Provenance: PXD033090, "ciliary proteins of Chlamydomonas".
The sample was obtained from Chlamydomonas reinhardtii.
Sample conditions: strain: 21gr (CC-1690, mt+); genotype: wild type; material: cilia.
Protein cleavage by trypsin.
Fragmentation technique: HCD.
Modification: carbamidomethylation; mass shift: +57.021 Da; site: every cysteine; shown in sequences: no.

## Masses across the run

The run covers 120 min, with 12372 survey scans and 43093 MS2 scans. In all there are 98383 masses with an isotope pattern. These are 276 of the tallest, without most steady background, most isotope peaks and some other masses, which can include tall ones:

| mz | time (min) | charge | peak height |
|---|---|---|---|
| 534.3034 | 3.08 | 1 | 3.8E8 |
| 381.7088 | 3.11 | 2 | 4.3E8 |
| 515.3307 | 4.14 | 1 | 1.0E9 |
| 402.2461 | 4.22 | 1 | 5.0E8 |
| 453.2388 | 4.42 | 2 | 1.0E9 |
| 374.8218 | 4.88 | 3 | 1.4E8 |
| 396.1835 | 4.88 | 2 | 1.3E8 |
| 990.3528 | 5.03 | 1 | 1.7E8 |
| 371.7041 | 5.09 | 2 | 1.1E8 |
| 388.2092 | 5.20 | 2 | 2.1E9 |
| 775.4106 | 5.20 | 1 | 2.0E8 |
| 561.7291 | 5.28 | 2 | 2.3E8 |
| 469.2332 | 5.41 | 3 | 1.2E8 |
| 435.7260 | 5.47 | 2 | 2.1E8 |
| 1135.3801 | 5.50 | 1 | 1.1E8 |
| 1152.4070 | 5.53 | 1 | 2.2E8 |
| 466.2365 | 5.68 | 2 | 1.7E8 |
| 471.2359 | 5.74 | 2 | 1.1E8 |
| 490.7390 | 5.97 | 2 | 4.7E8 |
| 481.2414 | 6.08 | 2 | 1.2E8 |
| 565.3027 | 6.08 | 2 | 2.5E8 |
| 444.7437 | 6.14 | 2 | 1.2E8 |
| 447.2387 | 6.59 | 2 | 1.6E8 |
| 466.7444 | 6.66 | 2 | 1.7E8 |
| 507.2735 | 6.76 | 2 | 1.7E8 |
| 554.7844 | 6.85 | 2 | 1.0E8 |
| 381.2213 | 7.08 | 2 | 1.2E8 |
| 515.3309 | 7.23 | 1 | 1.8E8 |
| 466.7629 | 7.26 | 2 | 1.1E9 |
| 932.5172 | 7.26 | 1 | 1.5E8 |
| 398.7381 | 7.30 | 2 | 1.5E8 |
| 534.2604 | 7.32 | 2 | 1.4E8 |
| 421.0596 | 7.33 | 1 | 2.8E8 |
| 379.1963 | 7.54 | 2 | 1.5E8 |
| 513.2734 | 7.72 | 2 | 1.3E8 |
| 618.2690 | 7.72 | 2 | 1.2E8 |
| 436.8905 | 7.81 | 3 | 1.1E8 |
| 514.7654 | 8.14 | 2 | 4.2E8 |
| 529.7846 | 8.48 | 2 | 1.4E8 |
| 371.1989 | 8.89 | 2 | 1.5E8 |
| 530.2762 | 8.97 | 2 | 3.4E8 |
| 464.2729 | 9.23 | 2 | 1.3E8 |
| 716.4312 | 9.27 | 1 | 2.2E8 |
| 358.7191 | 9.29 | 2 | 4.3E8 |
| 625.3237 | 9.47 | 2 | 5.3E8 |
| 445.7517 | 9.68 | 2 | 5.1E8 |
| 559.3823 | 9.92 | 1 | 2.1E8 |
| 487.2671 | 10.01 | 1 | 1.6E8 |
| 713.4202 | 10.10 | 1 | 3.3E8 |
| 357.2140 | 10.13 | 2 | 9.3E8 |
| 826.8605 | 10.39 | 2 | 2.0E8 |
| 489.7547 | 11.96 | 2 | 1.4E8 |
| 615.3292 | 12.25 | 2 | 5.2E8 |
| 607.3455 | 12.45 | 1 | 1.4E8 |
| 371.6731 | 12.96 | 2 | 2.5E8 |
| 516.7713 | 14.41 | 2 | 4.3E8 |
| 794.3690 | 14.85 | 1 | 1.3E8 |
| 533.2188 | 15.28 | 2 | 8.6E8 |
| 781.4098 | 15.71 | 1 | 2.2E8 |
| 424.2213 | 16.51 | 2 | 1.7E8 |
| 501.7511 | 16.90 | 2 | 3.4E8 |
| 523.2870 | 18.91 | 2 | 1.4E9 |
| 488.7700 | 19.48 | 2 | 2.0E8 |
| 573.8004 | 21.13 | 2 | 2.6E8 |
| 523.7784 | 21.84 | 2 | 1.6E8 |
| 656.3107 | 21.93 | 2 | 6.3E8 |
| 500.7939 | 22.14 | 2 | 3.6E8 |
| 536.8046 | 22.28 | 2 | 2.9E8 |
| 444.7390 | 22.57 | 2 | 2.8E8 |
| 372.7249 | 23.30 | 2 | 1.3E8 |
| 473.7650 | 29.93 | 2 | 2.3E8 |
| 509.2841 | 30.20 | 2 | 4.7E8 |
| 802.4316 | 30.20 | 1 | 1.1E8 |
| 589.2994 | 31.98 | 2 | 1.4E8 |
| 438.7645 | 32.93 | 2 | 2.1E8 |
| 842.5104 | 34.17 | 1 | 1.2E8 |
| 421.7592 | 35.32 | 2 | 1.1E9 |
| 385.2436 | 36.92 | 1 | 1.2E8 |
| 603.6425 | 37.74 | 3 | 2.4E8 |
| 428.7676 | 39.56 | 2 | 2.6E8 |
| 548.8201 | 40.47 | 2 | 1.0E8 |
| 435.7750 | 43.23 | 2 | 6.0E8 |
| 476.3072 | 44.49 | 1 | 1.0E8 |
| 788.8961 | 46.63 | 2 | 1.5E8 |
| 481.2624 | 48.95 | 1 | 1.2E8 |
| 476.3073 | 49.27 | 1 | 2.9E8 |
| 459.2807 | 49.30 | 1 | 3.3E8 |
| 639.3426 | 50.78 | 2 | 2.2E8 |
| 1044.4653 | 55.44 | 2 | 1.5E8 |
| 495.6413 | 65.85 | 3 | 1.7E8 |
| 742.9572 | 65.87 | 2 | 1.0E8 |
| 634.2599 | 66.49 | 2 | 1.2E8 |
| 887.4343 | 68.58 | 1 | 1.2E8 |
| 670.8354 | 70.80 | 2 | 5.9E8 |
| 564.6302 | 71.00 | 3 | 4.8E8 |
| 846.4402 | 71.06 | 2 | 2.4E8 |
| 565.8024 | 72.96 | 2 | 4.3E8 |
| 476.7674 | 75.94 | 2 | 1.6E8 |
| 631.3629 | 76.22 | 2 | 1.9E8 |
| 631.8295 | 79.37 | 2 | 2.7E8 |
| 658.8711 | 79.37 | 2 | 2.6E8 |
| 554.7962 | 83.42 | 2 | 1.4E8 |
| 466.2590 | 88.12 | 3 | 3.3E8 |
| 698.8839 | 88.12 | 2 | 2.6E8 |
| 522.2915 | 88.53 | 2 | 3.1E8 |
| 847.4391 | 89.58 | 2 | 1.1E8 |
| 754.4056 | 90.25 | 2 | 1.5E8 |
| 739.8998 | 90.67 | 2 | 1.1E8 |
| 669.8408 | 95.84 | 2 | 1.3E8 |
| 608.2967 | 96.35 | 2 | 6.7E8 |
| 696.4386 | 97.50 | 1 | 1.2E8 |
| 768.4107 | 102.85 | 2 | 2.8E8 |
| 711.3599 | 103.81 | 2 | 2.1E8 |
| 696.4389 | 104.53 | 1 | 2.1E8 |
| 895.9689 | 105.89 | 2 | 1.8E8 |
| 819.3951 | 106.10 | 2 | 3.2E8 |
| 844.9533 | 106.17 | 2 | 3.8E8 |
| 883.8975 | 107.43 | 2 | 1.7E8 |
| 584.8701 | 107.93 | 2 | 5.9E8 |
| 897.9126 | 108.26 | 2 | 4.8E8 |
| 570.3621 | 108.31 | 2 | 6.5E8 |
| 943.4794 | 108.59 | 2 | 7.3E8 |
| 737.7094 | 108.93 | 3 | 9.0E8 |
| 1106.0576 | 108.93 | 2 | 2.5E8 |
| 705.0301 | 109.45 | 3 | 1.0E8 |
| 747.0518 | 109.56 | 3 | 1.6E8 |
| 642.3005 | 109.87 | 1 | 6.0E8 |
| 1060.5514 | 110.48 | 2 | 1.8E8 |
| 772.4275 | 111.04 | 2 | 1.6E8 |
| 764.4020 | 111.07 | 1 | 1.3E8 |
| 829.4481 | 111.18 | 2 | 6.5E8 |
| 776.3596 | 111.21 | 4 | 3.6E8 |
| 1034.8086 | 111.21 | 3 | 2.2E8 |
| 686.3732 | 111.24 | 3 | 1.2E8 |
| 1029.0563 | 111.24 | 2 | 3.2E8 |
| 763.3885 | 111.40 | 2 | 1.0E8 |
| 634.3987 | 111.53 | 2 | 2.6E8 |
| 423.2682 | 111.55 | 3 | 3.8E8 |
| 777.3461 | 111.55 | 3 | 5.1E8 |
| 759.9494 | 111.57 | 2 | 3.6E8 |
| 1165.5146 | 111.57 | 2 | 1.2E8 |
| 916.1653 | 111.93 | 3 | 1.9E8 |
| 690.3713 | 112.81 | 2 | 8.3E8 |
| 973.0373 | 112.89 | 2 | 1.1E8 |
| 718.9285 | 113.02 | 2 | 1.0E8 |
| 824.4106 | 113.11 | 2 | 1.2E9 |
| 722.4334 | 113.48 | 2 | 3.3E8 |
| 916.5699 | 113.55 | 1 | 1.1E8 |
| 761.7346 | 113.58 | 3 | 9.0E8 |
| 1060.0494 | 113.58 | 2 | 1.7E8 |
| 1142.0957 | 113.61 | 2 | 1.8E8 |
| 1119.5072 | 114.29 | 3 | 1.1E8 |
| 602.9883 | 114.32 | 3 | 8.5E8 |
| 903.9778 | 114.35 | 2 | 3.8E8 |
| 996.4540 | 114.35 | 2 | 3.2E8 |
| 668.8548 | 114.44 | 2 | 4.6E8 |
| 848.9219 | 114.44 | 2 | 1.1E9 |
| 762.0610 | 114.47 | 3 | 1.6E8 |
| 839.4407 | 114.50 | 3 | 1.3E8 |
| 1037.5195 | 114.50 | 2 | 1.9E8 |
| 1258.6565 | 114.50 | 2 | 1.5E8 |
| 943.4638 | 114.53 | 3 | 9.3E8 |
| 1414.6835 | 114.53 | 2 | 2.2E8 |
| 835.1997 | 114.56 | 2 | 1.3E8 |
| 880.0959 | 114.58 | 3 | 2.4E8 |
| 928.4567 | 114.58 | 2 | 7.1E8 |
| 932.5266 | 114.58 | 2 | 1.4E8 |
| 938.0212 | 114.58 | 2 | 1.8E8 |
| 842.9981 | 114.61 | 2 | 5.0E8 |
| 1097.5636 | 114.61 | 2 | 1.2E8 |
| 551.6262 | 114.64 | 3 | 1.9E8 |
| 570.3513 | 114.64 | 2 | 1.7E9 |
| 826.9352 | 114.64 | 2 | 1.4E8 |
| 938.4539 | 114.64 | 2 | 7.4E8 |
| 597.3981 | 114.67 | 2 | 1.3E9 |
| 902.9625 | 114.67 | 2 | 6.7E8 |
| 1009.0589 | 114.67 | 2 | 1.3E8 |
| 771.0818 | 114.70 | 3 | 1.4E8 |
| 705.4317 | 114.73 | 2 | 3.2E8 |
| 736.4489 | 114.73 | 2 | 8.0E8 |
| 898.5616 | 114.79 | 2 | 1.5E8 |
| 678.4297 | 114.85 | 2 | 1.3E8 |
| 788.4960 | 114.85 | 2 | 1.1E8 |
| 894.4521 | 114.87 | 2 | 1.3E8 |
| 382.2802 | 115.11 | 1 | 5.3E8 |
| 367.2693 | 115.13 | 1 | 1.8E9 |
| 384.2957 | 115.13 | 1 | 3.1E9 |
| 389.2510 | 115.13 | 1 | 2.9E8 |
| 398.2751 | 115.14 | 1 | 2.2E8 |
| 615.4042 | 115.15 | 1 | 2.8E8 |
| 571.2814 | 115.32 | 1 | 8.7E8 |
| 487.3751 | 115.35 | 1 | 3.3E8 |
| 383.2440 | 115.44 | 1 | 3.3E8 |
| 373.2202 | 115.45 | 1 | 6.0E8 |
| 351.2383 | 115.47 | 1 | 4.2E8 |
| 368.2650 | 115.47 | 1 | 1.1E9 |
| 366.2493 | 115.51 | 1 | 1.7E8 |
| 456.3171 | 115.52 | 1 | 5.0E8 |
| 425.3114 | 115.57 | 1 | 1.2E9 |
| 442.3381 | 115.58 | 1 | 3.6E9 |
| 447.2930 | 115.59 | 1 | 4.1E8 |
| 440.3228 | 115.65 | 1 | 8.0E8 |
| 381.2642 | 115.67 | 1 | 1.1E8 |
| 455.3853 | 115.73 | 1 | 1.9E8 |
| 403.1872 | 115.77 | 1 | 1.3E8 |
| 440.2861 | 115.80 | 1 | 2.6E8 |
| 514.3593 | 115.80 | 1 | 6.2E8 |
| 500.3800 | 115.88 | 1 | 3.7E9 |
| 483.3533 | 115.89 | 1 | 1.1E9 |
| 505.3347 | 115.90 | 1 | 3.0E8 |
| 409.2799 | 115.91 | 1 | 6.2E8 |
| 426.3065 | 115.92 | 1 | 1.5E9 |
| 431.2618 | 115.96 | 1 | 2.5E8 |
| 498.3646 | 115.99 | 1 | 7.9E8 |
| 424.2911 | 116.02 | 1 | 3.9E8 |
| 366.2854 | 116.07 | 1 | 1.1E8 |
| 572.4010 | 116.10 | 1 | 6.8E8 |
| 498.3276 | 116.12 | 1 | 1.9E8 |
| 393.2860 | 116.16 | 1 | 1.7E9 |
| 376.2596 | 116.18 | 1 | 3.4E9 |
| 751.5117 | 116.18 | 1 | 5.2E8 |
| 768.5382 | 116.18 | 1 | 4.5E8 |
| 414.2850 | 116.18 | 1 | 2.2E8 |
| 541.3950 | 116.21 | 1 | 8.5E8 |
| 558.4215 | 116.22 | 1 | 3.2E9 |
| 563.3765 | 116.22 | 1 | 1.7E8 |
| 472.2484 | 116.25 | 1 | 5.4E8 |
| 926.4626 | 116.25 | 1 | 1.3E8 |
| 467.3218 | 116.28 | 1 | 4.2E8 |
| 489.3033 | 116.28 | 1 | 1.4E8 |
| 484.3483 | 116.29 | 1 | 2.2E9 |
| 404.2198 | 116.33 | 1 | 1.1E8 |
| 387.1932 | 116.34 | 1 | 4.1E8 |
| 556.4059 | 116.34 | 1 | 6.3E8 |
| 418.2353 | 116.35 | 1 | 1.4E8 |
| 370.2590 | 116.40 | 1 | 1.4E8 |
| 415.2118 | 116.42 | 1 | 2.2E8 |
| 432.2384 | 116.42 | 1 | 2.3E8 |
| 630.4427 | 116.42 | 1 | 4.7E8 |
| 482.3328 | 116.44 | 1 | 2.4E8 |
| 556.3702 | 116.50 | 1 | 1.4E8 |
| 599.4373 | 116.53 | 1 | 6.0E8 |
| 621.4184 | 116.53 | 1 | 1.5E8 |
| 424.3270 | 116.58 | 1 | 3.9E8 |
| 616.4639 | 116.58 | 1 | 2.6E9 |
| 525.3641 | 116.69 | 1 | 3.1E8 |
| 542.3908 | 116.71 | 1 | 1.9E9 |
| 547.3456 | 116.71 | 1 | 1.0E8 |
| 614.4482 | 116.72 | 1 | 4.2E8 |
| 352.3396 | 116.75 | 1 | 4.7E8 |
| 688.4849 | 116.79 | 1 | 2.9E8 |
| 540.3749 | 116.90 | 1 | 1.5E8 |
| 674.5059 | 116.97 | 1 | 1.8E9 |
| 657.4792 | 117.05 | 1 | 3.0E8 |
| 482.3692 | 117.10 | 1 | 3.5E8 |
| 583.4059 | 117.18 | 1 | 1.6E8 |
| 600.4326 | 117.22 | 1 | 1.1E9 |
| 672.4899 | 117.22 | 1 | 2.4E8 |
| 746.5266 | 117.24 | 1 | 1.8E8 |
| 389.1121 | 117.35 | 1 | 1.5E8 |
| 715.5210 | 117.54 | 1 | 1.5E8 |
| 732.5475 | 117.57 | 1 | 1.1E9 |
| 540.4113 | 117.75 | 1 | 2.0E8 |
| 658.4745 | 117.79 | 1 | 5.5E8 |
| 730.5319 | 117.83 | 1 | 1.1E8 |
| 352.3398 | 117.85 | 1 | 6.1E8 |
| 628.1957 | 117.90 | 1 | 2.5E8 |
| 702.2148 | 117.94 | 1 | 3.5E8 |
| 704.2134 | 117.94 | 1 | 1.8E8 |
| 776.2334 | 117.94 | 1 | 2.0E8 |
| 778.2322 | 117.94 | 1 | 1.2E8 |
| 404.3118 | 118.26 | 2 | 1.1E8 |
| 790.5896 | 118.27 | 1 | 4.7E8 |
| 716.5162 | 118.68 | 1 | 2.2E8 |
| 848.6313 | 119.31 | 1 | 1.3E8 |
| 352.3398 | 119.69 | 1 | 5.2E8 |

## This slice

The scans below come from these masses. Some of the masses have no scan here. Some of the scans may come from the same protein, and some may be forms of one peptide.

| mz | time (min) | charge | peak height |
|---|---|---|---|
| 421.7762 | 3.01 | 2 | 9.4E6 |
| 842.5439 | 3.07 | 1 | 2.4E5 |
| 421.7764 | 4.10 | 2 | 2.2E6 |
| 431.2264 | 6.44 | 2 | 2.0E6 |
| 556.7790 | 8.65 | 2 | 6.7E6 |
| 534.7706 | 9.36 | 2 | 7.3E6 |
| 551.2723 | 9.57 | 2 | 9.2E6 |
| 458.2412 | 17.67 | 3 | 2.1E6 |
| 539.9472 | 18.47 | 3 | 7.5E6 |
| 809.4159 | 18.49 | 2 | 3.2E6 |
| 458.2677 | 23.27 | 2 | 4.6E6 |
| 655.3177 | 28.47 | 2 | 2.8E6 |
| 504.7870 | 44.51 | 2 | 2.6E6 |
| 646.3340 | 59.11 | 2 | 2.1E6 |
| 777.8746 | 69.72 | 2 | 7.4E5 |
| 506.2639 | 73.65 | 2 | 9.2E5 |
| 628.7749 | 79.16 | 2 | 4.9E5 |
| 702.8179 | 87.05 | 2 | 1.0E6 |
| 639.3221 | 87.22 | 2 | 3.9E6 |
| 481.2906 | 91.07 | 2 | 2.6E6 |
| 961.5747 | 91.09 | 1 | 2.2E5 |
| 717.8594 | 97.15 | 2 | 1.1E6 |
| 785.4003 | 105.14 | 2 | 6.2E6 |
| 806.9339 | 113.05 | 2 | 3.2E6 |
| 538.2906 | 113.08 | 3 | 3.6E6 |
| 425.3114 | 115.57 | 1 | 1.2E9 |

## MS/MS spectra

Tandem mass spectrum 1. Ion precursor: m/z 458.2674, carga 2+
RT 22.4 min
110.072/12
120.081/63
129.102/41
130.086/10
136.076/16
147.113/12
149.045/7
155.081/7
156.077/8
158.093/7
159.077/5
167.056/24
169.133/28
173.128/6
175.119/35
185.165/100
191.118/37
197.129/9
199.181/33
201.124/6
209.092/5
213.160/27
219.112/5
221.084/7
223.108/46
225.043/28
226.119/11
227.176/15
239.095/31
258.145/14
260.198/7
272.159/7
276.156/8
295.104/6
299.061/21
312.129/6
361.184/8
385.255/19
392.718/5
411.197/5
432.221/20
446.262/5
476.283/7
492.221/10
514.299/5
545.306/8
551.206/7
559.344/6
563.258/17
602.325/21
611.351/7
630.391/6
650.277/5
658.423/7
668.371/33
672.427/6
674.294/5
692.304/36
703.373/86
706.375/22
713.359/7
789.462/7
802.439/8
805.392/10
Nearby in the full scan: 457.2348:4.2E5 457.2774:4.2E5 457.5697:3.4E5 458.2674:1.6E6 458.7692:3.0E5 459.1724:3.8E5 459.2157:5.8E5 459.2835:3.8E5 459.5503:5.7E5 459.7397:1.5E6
Annotation: 185.165 a2, 703.373 y7, 175.119 y1, 213.160 b2, 602.325 y6, 432.221 y4, 258.145 internal VTG, 802.439 y8, 361.184 y3, 545.306 y5, 272.159 internal TGL, 158.093 y1-NH3, 392.718 y8-H2O++
Match: LVTGLAGER (99%)

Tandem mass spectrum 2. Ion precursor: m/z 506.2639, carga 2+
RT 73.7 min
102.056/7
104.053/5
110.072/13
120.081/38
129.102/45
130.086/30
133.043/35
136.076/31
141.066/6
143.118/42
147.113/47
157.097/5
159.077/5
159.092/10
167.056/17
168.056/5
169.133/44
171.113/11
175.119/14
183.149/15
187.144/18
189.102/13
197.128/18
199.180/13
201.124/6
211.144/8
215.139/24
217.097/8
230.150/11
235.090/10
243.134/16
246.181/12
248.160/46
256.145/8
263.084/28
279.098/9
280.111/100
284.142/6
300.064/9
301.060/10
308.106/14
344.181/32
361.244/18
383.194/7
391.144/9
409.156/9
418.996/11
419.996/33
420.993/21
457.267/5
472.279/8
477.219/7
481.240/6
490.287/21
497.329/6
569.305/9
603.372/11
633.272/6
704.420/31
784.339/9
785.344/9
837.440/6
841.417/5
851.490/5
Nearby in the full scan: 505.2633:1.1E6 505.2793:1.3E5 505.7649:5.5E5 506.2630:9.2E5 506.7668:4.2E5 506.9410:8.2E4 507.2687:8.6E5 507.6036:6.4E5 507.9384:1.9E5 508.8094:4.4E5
Annotation: 280.111 a2, 147.113 y1, 248.160 y2, 129.102 y1-H2O, 120.081 imm F, 133.043 a1, 344.181 internal TIE, 704.420 y6, 130.086 y1-NH3, 215.139 internal TI, 490.287 y4, 361.244 y3, 197.128 internal TI-H2O, 187.144 internal TI-CO, 243.134 internal IE, 308.106 b2, 603.372 y5, 230.150 y2-H2O, 391.144 b3-H2O, 409.156 b3, 472.279 y4-H2O, 102.056 imm E, 633.272 b5-H2O, 851.490 y7, 457.267 internal TIEI
Match: CFTIEITK (99%)

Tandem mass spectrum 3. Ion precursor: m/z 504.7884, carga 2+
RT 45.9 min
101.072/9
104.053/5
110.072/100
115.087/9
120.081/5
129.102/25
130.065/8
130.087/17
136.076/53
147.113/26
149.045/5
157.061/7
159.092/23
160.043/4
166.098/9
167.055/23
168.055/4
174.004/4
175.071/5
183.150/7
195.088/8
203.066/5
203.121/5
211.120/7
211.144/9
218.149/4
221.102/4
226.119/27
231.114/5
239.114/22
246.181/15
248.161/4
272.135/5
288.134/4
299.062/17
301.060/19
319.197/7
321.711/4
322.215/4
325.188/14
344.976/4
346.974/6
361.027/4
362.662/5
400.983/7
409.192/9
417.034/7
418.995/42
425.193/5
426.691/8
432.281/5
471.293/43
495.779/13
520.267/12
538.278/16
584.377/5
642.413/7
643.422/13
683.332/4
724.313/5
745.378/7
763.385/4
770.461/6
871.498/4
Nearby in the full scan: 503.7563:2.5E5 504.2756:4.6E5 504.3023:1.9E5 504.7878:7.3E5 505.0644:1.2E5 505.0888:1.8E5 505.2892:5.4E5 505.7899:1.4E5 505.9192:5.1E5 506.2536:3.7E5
Annotation: 110.072 imm H, 471.293 y4, 226.119 internal PQ, 147.113 y1, 129.102 y1-H2O, 159.092 imm W, 239.114 b2, 130.087 y1-NH3, 538.278 b4, 246.181 y2, 325.188 internal PQV, 495.779 parent-H2O++, 520.267 b4-H2O, 211.144 internal LP, 101.072 imm Q, 211.120 a2, 183.150 internal LP-CO, 745.378 b6-H2O, 770.461 y6, 584.377 y5, 425.193 b3, 221.102 b2-H2O, 763.385 b6, 871.498 y7, 288.134 internal TW
Match: HTWLPQVK (99%)

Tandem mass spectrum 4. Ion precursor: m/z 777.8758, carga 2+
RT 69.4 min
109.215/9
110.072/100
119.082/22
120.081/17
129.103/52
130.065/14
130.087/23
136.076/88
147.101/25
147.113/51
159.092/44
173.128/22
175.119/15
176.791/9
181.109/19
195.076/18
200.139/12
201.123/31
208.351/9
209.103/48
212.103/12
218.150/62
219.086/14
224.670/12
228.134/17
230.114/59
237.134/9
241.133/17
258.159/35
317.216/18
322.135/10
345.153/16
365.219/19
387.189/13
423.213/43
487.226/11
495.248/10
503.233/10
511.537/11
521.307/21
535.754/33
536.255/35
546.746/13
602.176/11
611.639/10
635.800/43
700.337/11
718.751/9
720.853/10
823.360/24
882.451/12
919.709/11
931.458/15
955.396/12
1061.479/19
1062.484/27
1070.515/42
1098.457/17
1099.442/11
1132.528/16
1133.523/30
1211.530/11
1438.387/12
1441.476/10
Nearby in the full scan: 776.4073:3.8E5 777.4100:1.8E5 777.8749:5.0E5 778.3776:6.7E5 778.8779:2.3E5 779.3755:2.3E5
Annotation: 110.072 imm H, 136.076 imm Y, 218.150 y2, 129.103 y1-H2O, 147.113 y1, 159.092 imm W, 423.213 b3, 258.159 a2, 201.123 y2-NH3, 130.087 y1-NH3, 1061.479 y9, 317.216 y3, 1132.528 y10, 200.139 y2-H2O
Match: WVHAMETYGYVAK (90%)

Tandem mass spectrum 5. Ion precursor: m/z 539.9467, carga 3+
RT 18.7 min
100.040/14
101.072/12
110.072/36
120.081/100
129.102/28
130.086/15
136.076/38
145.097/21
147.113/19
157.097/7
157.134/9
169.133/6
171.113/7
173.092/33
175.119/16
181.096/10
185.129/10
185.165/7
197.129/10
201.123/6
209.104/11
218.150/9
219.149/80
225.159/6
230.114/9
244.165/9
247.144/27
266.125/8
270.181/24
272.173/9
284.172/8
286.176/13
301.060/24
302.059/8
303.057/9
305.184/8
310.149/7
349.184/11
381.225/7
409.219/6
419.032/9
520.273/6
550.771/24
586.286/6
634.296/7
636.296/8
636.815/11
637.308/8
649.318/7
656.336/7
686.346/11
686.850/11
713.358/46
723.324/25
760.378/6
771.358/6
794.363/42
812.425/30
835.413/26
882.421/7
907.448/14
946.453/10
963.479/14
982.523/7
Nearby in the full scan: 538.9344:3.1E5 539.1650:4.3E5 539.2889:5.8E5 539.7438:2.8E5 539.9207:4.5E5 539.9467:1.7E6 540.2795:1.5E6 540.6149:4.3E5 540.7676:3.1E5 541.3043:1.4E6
Annotation: 120.081 imm F, 219.149 a2, 110.072 imm H, 129.102 y1-H2O, 247.144 b2, 835.413 y8, 550.771 y10++, 147.113 y1, 130.086 y1-NH3, 963.479 y9, 101.072 imm Q, 686.850 y13++ iso1, 636.815 y12++, 686.346 y13++, 946.453 y9-NH3, 218.150 y2, 305.184 y3, 310.149 internal TAH, 649.318 y6, 201.123 y2-NH3, 586.286 y11++, 409.219 internal VTAH, 520.273 y5
Match: VFVTAHQSVENTSAK (99%)

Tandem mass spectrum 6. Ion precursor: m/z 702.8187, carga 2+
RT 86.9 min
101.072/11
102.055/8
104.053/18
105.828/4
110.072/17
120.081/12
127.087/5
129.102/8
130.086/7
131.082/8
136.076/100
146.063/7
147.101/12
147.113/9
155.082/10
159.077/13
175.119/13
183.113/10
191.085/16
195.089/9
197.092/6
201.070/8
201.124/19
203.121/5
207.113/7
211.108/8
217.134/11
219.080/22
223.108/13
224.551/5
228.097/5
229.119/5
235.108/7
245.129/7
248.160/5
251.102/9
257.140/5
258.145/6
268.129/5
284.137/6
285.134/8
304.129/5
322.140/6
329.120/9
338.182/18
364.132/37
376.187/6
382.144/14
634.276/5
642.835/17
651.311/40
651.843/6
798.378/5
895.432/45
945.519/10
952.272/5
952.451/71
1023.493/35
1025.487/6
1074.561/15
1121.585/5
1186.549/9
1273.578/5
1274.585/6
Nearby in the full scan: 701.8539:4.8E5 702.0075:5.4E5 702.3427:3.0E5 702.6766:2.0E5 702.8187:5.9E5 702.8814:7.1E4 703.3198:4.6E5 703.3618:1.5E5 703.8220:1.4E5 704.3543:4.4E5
Annotation: 136.076 imm Y, 952.451 y8, 895.432 y7, 651.311 y5, 364.132 b3-H2O, 1023.493 y9, 219.080 b2, 104.053 imm M, 338.182 y2, 191.085 a2, 382.144 b3, 175.119 y1, 223.108 internal SY-CO, 120.081 imm F, 217.134 internal PF-CO, 155.082 internal GP, 251.102 internal SY, 1186.549 y10, 201.070 b2-H2O, 102.055 imm E, 207.113 internal YA-CO, 245.129 internal PF, 235.108 internal YA, 322.140 internal SYA, 1274.585 y11 iso1, 798.378 y6, 634.276 y5-NH3, 1273.578 y11, 304.129 internal SYA-H2O, 127.087 internal GP-CO
Match: MSYAGPFPSEYR (99%)

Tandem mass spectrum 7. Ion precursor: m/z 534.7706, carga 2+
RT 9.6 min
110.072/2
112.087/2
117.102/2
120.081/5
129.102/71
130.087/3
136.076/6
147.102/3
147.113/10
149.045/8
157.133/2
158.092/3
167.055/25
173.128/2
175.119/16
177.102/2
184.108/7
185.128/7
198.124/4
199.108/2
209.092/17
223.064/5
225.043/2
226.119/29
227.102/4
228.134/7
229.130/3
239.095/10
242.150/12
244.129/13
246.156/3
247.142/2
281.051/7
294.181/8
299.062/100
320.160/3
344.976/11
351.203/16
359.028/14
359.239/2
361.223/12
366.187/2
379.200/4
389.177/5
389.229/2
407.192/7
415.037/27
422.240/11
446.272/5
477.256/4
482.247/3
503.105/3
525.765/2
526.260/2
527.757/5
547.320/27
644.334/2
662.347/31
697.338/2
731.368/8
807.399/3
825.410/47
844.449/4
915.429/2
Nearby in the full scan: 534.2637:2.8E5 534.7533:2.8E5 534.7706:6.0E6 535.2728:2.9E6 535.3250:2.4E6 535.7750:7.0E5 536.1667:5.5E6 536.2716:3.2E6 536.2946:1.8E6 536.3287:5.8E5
Annotation: 825.410 y7, 662.347 y6, 226.119 b2-H2O, 547.320 y5, 175.119 y1, 244.129 b2, 407.192 b3, 136.076 imm Y, 446.272 y4, 477.256 y8++, 379.200 a3, 227.102 b2-NH3, 229.130 y2-NH3, 246.156 y2, 158.092 y1-NH3, 807.399 y7-H2O, 525.765 parent-H2O++, 526.260 parent-NH3++, 359.239 y3, 112.087 imm R-NH3, 644.334 y6-H2O
Match: DKYDTSIAR (99%)

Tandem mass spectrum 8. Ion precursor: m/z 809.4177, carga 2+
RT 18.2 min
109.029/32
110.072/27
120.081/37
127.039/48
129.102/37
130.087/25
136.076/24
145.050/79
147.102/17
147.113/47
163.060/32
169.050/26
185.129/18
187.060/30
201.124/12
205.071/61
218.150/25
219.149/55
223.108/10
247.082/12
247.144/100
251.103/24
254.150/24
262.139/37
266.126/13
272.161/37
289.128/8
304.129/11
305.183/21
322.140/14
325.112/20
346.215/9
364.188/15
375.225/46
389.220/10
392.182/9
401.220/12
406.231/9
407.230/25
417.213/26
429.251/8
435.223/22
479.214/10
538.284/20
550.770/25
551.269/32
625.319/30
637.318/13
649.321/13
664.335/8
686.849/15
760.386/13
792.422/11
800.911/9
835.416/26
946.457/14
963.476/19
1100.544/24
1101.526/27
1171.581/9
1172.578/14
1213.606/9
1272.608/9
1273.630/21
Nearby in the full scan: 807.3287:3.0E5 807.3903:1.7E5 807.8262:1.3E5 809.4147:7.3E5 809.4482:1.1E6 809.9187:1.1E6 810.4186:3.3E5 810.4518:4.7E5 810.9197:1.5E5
Same neutral mass as scan 5, at another charge and at about the same time. Shared peaks include scan 5's b2, y1, y2, y3, y6, y8, y9 and y10++.
Annotation: 247.144 b2, 219.149 a2, 147.113 y1, 129.102 y1-H2O, 120.081 imm F, 272.161 internal VTA, 551.269 y10++ iso1, 110.072 imm H, 835.416 y8, 550.770 y10++, 218.150 y2, 130.087 y1-NH3, 1100.544 y10, 254.150 internal VTA-H2O, 305.183 y3, 963.476 y9, 946.457 y9-NH3, 649.321 y6, 201.124 y2-NH3, 1171.581 y11, 346.215 b3, 1272.608 y12, 800.911 parent-NH3++, 406.231 y4, 429.251 b4-H2O
Match: VFVTAHQSVENTSAK (99%)

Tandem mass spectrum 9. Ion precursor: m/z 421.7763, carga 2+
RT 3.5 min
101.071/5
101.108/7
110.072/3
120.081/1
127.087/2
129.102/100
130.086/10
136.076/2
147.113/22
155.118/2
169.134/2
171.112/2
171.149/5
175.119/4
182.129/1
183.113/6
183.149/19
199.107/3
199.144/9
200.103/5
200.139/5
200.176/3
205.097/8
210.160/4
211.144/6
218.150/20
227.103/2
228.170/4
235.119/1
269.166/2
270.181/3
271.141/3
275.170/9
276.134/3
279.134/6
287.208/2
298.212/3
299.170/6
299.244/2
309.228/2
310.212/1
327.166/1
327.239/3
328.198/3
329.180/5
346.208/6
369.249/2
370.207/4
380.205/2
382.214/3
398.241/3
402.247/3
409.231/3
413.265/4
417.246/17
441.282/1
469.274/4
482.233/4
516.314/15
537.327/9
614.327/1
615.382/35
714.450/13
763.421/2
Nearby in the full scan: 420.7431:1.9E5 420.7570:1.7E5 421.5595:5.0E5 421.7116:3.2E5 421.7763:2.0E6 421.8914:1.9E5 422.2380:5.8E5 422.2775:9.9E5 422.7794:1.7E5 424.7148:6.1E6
Annotation: 129.102 y1-H2O, 615.382 y6, 147.113 y1, 218.150 y2, 417.246 y4, 516.314 y5, 714.450 y7, 130.086 y1-NH3, 101.108 a1, 211.144 b2-NH3, 346.208 y3, 299.170 internal VAQ, 329.180 y3-NH3, 101.071 imm Q, 200.139 y2-H2O, 210.160 b2-H2O, 370.207 internal VAQA, 413.265 parent-NH3++, 228.170 b2, 270.181 internal VVA, 398.241 internal VVAQ, 328.198 y3-H2O, 271.141 internal AQA, 298.212 internal VVV, 327.239 b3, 200.176 a2, 309.228 b3-H2O, 369.249 internal VVVA, 299.244 a3, 310.212 b3-NH3
Match: KVVVAQAK (99%)

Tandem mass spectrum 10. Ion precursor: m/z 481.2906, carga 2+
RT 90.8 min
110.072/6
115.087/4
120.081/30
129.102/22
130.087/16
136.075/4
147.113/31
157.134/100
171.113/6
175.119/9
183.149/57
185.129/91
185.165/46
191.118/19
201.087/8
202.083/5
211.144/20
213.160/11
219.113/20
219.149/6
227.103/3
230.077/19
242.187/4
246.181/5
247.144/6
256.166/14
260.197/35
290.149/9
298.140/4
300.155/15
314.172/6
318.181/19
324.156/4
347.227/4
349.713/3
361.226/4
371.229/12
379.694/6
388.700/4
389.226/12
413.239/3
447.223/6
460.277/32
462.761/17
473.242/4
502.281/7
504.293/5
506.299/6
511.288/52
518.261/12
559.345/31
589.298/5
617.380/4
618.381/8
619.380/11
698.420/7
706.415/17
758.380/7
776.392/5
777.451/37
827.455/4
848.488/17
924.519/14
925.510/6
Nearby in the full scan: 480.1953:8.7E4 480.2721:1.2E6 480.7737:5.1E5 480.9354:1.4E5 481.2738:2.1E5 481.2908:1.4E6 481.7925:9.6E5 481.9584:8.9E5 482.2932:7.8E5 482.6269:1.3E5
Annotation: 157.134 a2, 185.129 b2, 777.451 y7, 260.197 y2, 460.277 y4, 147.113 y1, 559.345 y5, 120.081 imm F, 129.102 y1-H2O, 219.113 internal AF, 191.118 internal AF-CO, 318.181 internal AFV, 848.488 y8, 706.415 y6, 130.087 y1-NH3, 300.155 internal VAE, 256.166 b3, 371.229 y3-H2O, 389.226 y7++, 290.149 internal AAF, 201.087 internal AE, 247.144 internal FV, 171.113 internal VA, 447.223 internal FVAE, 219.149 internal FV-CO, 314.172 internal AEL, 242.187 y2-H2O, 413.239 internal VAEL
Match: LAAFVAELK (99%)

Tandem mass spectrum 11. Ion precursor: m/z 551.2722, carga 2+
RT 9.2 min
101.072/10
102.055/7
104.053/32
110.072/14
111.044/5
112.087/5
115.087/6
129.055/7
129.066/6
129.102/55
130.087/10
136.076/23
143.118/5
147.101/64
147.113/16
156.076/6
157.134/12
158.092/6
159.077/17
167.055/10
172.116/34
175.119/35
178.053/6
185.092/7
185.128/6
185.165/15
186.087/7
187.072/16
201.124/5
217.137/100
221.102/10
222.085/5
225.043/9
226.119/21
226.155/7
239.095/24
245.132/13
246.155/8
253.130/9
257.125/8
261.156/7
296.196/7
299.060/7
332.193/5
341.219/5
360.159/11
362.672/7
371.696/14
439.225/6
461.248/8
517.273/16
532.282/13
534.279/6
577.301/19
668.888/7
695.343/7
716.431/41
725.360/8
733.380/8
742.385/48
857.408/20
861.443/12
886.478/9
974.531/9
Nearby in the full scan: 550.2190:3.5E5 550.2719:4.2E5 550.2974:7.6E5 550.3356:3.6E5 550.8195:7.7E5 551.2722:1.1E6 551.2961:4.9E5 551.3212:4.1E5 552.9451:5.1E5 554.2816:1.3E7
Annotation: 217.137 a2, 129.102 y1-H2O, 742.385 y7, 104.053 imm M, 857.408 y8, 147.113 y1, 517.273 y5, 371.696 y7++, 245.132 b2, 360.159 b3, 101.072 imm Q, 130.087 y1-NH3, 257.125 internal GQA, 725.360 y7-NH3, 261.156 y2, 332.193 y3
Match: MIDPQGQANK (99%)

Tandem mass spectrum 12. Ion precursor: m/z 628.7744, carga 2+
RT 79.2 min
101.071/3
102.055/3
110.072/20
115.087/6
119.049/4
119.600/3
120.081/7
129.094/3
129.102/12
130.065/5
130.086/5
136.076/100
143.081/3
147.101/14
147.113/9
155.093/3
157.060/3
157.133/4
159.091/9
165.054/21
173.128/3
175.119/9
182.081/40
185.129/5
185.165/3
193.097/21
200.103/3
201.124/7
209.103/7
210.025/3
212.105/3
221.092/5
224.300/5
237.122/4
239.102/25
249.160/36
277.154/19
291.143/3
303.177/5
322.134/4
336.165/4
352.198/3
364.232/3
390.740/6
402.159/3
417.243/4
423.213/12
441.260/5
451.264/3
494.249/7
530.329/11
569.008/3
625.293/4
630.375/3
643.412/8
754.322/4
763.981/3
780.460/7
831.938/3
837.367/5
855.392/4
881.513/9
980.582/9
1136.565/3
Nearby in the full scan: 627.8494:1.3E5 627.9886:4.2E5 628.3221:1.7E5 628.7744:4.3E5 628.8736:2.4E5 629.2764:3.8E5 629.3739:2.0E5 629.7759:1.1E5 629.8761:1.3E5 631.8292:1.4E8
Annotation: 136.076 imm Y, 182.081 y1, 239.102 y2, 110.072 imm H, 423.213 b3, 159.091 imm W, 209.103 internal HA, 494.249 b4, 837.367 b7-H2O, 221.092 y2-H2O, 754.322 b6, 625.293 b5, 855.392 b7, 402.159 y3, 102.055 imm E
Match: WVHAMETYGY (99%)

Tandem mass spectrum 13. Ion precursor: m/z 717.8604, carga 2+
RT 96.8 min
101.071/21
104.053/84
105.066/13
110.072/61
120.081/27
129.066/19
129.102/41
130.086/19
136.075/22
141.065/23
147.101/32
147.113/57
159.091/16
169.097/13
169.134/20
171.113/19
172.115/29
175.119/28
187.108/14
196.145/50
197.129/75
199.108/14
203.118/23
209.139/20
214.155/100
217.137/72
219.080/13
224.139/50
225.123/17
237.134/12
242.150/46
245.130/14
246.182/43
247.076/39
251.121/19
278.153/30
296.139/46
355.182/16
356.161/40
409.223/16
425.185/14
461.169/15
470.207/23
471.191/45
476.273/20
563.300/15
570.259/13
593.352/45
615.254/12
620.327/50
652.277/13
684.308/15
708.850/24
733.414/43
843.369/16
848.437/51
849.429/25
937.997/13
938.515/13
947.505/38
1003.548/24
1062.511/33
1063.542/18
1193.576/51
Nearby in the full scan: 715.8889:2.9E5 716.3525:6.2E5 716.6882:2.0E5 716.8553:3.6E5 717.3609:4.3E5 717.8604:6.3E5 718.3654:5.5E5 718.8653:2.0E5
Annotation: 214.155 a2, 104.053 imm M, 217.137 internal LM-CO, 147.113 y1, 1193.576 y11, 848.437 y8, 224.139 b2-H2O, 620.327 y6, 242.150 b2, 471.191 b4-NH3, 246.182 y2, 733.414 y7, 129.102 y1-H2O, 356.161 b3-NH3, 247.076 internal MD, 947.505 y9, 708.850 parent-H2O++, 470.207 b4-H2O, 101.071 a1, 476.273 y4, 130.086 y1-NH3, 171.113 internal LG, 225.123 b2-NH3, 355.182 b3-H2O, 461.169 internal MDVD, 563.300 y5, 684.308 b6-H2O, 245.130 internal LM, 570.259 b5-NH3, 219.080 internal MD-CO
Match: QLMDVDLGSTEVK (99%)

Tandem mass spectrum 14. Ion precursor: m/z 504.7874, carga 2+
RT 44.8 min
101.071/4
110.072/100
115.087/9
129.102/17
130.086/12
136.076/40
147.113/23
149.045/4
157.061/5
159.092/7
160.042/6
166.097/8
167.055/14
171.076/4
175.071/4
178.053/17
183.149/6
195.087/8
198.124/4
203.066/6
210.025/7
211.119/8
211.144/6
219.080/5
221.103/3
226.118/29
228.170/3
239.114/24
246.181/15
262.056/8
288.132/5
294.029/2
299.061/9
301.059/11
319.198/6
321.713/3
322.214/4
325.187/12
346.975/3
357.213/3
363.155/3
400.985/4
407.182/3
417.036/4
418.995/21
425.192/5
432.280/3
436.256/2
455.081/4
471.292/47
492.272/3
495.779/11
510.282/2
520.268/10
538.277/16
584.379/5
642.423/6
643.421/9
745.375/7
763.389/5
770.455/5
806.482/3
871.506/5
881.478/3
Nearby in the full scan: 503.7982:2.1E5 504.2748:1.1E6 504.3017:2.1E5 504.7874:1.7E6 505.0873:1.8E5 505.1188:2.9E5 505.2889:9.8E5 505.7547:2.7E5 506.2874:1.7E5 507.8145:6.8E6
Same precursor as scan 3. Recurring here: that scan's b4, b6, y1, y2, y4, y5, y6 and y7.
Annotation: 110.072 imm H, 471.292 y4, 226.118 internal PQ, 239.114 b2, 147.113 y1, 129.102 y1-H2O, 538.277 b4, 246.181 y2, 130.086 y1-NH3, 325.187 internal PQV, 495.779 parent-H2O++, 520.268 b4-H2O, 211.119 a2, 745.375 b6-H2O, 159.092 imm W, 211.144 internal LP, 183.149 internal LP-CO, 871.506 y7, 770.455 y6, 763.389 b6, 584.379 y5, 425.192 b3, 288.132 internal TW, 101.071 imm Q, 198.124 internal PQ-CO, 407.182 b3-H2O, 221.103 b2-H2O, 228.170 y2-H2O, 357.213 y3-NH3, 436.256 y7++, 510.282 a4
Match: HTWLPQVK (99%)

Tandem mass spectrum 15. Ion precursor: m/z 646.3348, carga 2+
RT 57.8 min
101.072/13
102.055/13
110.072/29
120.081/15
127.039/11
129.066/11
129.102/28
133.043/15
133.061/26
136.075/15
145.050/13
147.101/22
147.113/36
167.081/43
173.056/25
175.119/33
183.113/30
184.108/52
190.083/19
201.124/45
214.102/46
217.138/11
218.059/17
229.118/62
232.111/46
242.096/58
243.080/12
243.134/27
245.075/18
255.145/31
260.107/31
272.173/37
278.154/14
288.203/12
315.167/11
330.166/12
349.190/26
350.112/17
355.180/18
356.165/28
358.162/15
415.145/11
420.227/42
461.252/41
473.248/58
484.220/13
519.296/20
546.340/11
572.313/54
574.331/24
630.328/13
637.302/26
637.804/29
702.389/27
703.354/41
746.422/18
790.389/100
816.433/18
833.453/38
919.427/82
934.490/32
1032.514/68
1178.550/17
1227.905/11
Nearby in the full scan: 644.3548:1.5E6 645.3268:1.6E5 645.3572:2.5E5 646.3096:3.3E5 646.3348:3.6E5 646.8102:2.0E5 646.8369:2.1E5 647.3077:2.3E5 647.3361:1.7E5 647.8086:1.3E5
Annotation: 229.118 b2, 201.124 a2, 420.227 y4, 833.453 y8, 147.113 y1, 129.102 y1-H2O, 349.190 y3, 519.296 y5, 816.433 y8-NH3, 746.422 y7, 358.162 b3, 278.154 y2, 101.072 imm Q, 630.328 y6-NH3, 102.055 imm E, 330.166 a3, 315.167 internal SVQ
Match: LDETSVQVAAMK (99%)

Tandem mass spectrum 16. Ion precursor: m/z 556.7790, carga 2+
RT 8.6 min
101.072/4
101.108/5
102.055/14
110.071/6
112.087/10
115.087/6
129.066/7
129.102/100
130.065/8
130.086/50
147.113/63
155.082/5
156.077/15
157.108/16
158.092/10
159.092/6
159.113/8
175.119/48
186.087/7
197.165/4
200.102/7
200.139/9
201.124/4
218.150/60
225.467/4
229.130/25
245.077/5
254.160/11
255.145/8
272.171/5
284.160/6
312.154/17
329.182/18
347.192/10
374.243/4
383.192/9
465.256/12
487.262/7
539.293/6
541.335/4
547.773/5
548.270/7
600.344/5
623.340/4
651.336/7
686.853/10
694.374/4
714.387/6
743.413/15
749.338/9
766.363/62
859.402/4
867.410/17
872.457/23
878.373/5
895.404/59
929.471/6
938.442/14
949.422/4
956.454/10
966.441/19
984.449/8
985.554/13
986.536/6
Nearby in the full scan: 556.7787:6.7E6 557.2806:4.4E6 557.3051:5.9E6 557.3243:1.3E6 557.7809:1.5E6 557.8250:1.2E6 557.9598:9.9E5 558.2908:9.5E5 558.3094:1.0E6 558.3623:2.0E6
Annotation: 129.102 y1-H2O, 147.113 y1, 766.363 b6, 218.150 y2, 895.404 b7, 130.086 y1-NH3, 966.441 b8, 329.182 y3-H2O, 867.410 a7, 938.442 y8-H2O, 102.055 imm E, 465.256 b4, 254.160 b2, 112.087 imm R-NH3, 956.454 y8, 347.192 y3, 200.139 y2-H2O, 749.338 b6-NH3, 651.336 b5, 548.270 parent-NH3++, 159.092 imm W, 101.108 imm K, 878.373 b7-NH3, 245.077 internal DE, 547.773 parent-H2O++, 623.340 a5, 949.422 b8-NH3, 201.124 y2-NH3
Match: RPPNWDEAK (99%)

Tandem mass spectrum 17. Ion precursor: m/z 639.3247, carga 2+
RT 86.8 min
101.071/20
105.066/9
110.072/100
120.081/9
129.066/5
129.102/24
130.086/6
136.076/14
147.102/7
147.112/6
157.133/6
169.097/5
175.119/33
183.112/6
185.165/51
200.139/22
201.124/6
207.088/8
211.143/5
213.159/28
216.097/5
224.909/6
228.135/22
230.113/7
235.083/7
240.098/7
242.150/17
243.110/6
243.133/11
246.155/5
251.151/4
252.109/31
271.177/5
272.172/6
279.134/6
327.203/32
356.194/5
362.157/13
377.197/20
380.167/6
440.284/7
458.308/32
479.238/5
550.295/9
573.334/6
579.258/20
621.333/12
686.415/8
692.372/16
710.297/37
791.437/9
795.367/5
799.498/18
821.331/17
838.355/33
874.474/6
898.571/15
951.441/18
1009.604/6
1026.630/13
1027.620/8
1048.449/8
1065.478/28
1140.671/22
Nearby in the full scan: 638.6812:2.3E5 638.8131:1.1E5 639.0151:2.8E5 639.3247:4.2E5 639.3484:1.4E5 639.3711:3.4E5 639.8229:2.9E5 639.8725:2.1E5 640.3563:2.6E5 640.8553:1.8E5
Annotation: 185.165 a2, 710.297 y6, 838.355 y7, 175.119 y1, 327.203 b3, 213.159 b2, 1065.478 y9, 101.071 imm Q, 377.197 y3, 579.258 y5, 951.441 y8, 821.331 y7-NH3, 1048.449 y9-NH3, 440.284 b4, 356.194 internal NLQ, 246.155 y2
Match: VLNLQMSDMAR (99%)
Probable co-eluting peptide: HNQVLLDGIIR [z=2] - 252.109 b2, 380.167 b3, 458.308 y4, 479.238 b4, 573.334 y5, 799.498 y7, 898.571 y8, 1026.630 y9, 1140.671 y10

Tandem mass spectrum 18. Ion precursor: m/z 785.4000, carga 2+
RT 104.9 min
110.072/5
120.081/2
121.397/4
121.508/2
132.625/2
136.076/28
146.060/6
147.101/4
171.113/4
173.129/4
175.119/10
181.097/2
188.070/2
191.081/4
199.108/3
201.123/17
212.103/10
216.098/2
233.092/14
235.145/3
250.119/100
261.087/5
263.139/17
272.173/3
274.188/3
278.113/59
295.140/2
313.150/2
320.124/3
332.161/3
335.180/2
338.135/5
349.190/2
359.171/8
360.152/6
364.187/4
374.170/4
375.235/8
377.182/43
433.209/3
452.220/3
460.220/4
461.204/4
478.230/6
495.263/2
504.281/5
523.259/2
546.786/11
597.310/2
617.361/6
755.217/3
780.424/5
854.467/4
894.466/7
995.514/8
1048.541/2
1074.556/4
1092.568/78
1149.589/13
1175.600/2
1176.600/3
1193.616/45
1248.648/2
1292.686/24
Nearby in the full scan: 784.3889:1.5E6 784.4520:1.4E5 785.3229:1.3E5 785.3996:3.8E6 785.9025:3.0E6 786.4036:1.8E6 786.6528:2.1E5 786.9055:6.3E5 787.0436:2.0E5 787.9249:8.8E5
Annotation: 250.119 a2, 1092.568 y9, 278.113 b2, 1193.616 y10, 377.182 b3, 136.076 imm Y, 1292.686 y11, 263.139 internal YV, 201.123 internal VT, 546.786 y9++, 175.119 y1, 359.171 b3-H2O, 995.514 y8, 375.235 y3, 894.466 y7, 360.152 b3-NH3, 617.361 y5, 478.230 b4, 780.424 y6, 504.281 y4, 261.087 b2-NH3, 173.129 internal VT-CO, 364.187 internal YVT, 171.113 internal TP-CO, 1074.556 y9-H2O, 460.220 b4-H2O, 461.204 b4-NH3, 199.108 internal TP, 235.145 internal YV-CO, 274.188 y2, 349.190 a3, 597.310 y10++, 181.097 internal TP-H2O, 216.098 internal TN, 313.150 internal PTN, 295.140 internal PTN-H2O, 1175.600 y10-H2O
Match: NYVTPTNYLETVR (99%)

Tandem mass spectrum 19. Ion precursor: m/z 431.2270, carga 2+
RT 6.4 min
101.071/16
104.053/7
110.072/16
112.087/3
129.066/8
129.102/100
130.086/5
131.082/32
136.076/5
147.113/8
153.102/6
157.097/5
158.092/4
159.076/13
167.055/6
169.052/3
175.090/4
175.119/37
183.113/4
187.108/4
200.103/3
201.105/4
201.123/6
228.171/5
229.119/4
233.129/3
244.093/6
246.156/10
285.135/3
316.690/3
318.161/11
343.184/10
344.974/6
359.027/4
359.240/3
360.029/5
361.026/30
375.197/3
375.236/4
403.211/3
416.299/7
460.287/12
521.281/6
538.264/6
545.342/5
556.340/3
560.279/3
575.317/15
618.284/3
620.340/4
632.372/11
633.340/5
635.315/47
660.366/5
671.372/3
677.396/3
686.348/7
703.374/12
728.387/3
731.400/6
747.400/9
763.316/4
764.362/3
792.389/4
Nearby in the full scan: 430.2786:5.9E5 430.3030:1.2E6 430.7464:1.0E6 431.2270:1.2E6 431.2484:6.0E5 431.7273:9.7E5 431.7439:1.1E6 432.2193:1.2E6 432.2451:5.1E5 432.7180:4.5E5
Annotation: 175.119 y1, 131.082 a2, 101.071 imm Q, 575.317 y5, 159.076 b2, 460.287 y4, 703.374 y6, 343.184 y6-H2O++, 246.156 y2, 686.348 y6-NH3, 158.092 y1-NH3, 112.087 imm R-NH3, 359.240 y3
Match: SAQDTLAR (99%)

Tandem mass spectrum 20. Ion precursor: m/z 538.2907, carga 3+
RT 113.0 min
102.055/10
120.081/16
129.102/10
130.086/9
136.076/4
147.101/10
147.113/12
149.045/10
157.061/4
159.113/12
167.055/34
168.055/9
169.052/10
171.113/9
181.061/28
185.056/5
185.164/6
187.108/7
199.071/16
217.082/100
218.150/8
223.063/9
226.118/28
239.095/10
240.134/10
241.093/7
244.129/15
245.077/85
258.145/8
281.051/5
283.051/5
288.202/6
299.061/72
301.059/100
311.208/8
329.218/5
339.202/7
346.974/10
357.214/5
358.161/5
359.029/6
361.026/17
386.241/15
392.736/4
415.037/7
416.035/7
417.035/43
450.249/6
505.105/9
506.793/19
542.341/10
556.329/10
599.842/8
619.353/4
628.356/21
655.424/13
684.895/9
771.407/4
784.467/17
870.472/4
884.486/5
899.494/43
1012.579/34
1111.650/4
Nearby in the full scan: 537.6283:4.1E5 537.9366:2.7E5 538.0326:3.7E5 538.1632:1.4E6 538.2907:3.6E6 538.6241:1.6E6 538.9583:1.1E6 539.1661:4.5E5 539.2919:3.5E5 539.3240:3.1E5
Annotation: 217.082 a2, 245.077 b2, 899.494 y8, 1012.579 y9, 226.118 internal GSV-H2O, 628.356 y12++, 506.793 y9++, 784.467 y7, 386.241 y4, 244.129 internal GSV, 655.424 y6, 159.113 internal SV-CO, 147.113 y1, 240.134 internal PAA, 102.055 imm E, 542.341 y5, 129.102 y1-H2O, 556.329 y10++, 130.086 y1-NH3, 684.895 y13++, 171.113 internal LG, 599.842 y11++, 258.145 internal LGS, 218.150 y2, 187.108 internal SV, 450.249 y8++, 357.214 internal LGSV, 358.161 b3, 619.353 y12-H2O++, 1111.650 y10, 392.736 y7++
Match: DELGSVLDELRPAAK (99%)

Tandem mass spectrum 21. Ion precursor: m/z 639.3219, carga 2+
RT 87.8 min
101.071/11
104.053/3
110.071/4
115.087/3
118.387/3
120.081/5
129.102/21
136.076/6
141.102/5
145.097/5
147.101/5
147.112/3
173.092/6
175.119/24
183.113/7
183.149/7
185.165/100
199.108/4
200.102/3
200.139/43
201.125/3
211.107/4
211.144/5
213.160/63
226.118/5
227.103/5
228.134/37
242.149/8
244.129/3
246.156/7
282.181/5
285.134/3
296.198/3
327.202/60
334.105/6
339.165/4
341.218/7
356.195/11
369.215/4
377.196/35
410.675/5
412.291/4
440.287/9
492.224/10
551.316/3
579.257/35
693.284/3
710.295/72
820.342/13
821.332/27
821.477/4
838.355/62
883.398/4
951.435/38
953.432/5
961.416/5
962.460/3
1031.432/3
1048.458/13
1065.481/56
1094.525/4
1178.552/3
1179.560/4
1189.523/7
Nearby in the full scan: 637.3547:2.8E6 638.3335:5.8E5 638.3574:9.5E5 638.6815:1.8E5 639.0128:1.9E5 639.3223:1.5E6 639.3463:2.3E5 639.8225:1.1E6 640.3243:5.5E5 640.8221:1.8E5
The same precursor as scan 17. Shared peaks include scan 17's y1, y2, y3, y5, y6, y7, y8 and y9.
Annotation: 185.165 a2, 710.295 y6, 213.160 b2, 838.355 y7, 327.202 b3, 1065.481 y9, 200.139 internal LN-CO, 951.435 y8, 228.134 internal LN, 579.257 y5, 377.196 y3, 821.332 y7-NH3, 175.119 y1, 820.342 y7-H2O, 1048.458 y9-NH3, 356.195 internal NLQ, 101.071 imm Q, 492.224 y4, 440.287 b4, 242.149 internal LQ, 246.156 y2, 341.218 internal LNL, 334.105 internal MSD, 410.675 y7-H2O++, 412.291 a4, 551.316 b5-NH3, 104.053 imm M
Match: VLNLQMSDMAR (99%)

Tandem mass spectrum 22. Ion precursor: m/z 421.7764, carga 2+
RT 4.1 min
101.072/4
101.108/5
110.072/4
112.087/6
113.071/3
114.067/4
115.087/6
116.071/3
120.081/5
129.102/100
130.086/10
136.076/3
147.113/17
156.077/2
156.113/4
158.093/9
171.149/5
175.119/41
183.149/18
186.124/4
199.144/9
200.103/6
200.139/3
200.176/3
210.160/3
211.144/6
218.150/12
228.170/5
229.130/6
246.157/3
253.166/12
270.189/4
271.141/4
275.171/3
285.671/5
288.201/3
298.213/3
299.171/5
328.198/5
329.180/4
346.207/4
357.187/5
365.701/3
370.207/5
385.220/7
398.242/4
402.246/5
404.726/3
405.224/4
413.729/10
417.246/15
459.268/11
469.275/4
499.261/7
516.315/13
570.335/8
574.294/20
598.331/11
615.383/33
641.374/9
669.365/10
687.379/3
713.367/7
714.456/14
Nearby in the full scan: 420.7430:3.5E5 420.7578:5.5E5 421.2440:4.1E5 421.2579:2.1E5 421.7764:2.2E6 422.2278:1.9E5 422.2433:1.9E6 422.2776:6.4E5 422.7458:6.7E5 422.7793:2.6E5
The same precursor as scan 9. Shared peaks include scan 9's b2, y1, y2, y3, y4, y5, y6 and y7.
Annotation: 129.102 y1-H2O, 615.383 y6, 147.113 y1, 417.246 y4, 714.456 y7, 516.315 y5, 218.150 y2, 130.086 y1-NH3, 211.144 b2-NH3, 228.170 b2, 370.207 internal VAQA, 328.198 y3-H2O, 101.108 a1, 299.171 internal VAQ, 101.072 imm Q, 346.207 y3, 398.242 internal VVAQ, 329.180 y3-NH3, 271.141 internal AQA, 210.160 b2-H2O, 200.139 y2-H2O, 298.213 internal VVV, 200.176 a2
Match: KVVVAQAK (99%)

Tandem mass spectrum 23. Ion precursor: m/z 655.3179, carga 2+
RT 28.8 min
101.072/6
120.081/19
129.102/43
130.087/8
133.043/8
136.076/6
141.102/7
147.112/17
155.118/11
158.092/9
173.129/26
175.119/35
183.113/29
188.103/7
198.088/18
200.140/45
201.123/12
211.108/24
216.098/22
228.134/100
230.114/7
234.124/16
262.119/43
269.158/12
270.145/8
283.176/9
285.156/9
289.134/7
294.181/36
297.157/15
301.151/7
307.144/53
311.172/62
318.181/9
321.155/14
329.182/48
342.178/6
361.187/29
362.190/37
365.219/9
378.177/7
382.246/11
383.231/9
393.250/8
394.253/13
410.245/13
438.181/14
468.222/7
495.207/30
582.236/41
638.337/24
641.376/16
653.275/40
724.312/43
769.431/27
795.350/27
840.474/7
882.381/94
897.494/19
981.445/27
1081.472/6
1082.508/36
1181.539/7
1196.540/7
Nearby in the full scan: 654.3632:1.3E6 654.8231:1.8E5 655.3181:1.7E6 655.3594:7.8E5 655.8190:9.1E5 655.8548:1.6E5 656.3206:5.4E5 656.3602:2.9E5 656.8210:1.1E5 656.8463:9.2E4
Annotation: 228.134 b2, 882.381 y9, 311.172 b3-H2O, 307.144 y2, 329.182 b3, 200.140 a2, 129.102 y1-H2O, 724.312 y7, 582.236 y5, 653.275 y6, 495.207 y4, 183.113 internal TV-H2O, 795.350 y8, 981.445 y10, 173.129 internal TV-CO, 211.108 b2-NH3, 216.098 internal NT, 198.088 internal NT-H2O, 147.112 y1, 438.181 y3, 410.245 b4-H2O, 201.123 internal TV, 133.043 imm C(cam), 130.087 y1-NH3, 1196.540 y12, 230.114 internal SAA, 289.134 y2-H2O, 301.151 internal SAAA, 188.103 internal NT-CO
Match: INTVSAAASGMCK (99%)

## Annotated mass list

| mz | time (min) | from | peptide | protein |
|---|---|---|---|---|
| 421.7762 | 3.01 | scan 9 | KVVVAQAK | DHC10 |
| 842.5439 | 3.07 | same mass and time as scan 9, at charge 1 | KVVVAQAK | DHC10 |
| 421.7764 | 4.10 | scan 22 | KVVVAQAK | DHC10 |
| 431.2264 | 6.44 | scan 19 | SAQDTLAR | DHC10 |
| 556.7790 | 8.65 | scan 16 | RPPNWDEAK | DHC10 |
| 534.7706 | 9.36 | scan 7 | DKYDTSIAR | DHC10 |
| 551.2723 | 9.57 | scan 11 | MIDPQGQANK | DHC10 |
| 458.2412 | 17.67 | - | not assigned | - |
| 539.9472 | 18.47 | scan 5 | VFVTAHQSVENTSAK | DHC10 |
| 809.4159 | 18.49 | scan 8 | VFVTAHQSVENTSAK | DHC10 |
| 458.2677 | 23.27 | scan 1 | LVTGLAGER | DHC10 |
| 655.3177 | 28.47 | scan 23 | INTVSAAASGMCK | DHC10 |
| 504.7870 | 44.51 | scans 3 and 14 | HTWLPQVK | DHC10 |
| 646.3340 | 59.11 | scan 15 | LDETSVQVAAMK | DHC10 |
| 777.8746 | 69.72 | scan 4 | WVHAMETYGYVAK | DHC10 |
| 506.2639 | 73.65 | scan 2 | CFTIEITK | DHC10 |
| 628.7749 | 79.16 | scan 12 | WVHAMETYGY | DHC10 |
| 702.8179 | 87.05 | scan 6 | MSYAGPFPSEYR | DHC10 |
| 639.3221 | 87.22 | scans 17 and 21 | VLNLQMSDMAR | DHC10 |
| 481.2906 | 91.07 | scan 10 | LAAFVAELK | DHC10 |
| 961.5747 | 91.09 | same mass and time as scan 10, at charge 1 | LAAFVAELK | DHC10 |
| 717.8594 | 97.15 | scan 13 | QLMDVDLGSTEVK | DHC10 |
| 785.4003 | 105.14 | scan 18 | NYVTPTNYLETVR | DHC10 |
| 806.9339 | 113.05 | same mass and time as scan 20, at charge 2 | DELGSVLDELRPAAK | DHC10 |
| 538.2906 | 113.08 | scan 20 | DELGSVLDELRPAAK | DHC10 |
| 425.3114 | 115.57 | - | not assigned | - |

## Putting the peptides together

- Scans 1, 2, 3, 4, 5, 6, 7, 8, 9, 10, 11, 12, 13, 14, 15, 16, 17, 18, 19, 20, 21, 22 and 23: 19 peptides of Dynein-1-beta heavy chain, flagellar inner arm I1 complex (DHC10, Q9MBF8). These scans cover residues 2860-2876, 2935-2949, 3019-3031, 3037-3051, 3060-3072, 3099-3110, 3117-3124, 3221-3229, 3271-3296, 3307-3314, 3338-3346, 3367-3375, 3403-3414, 3420-3427, 3479-3488 and 3502-3512 of its 4513 residues.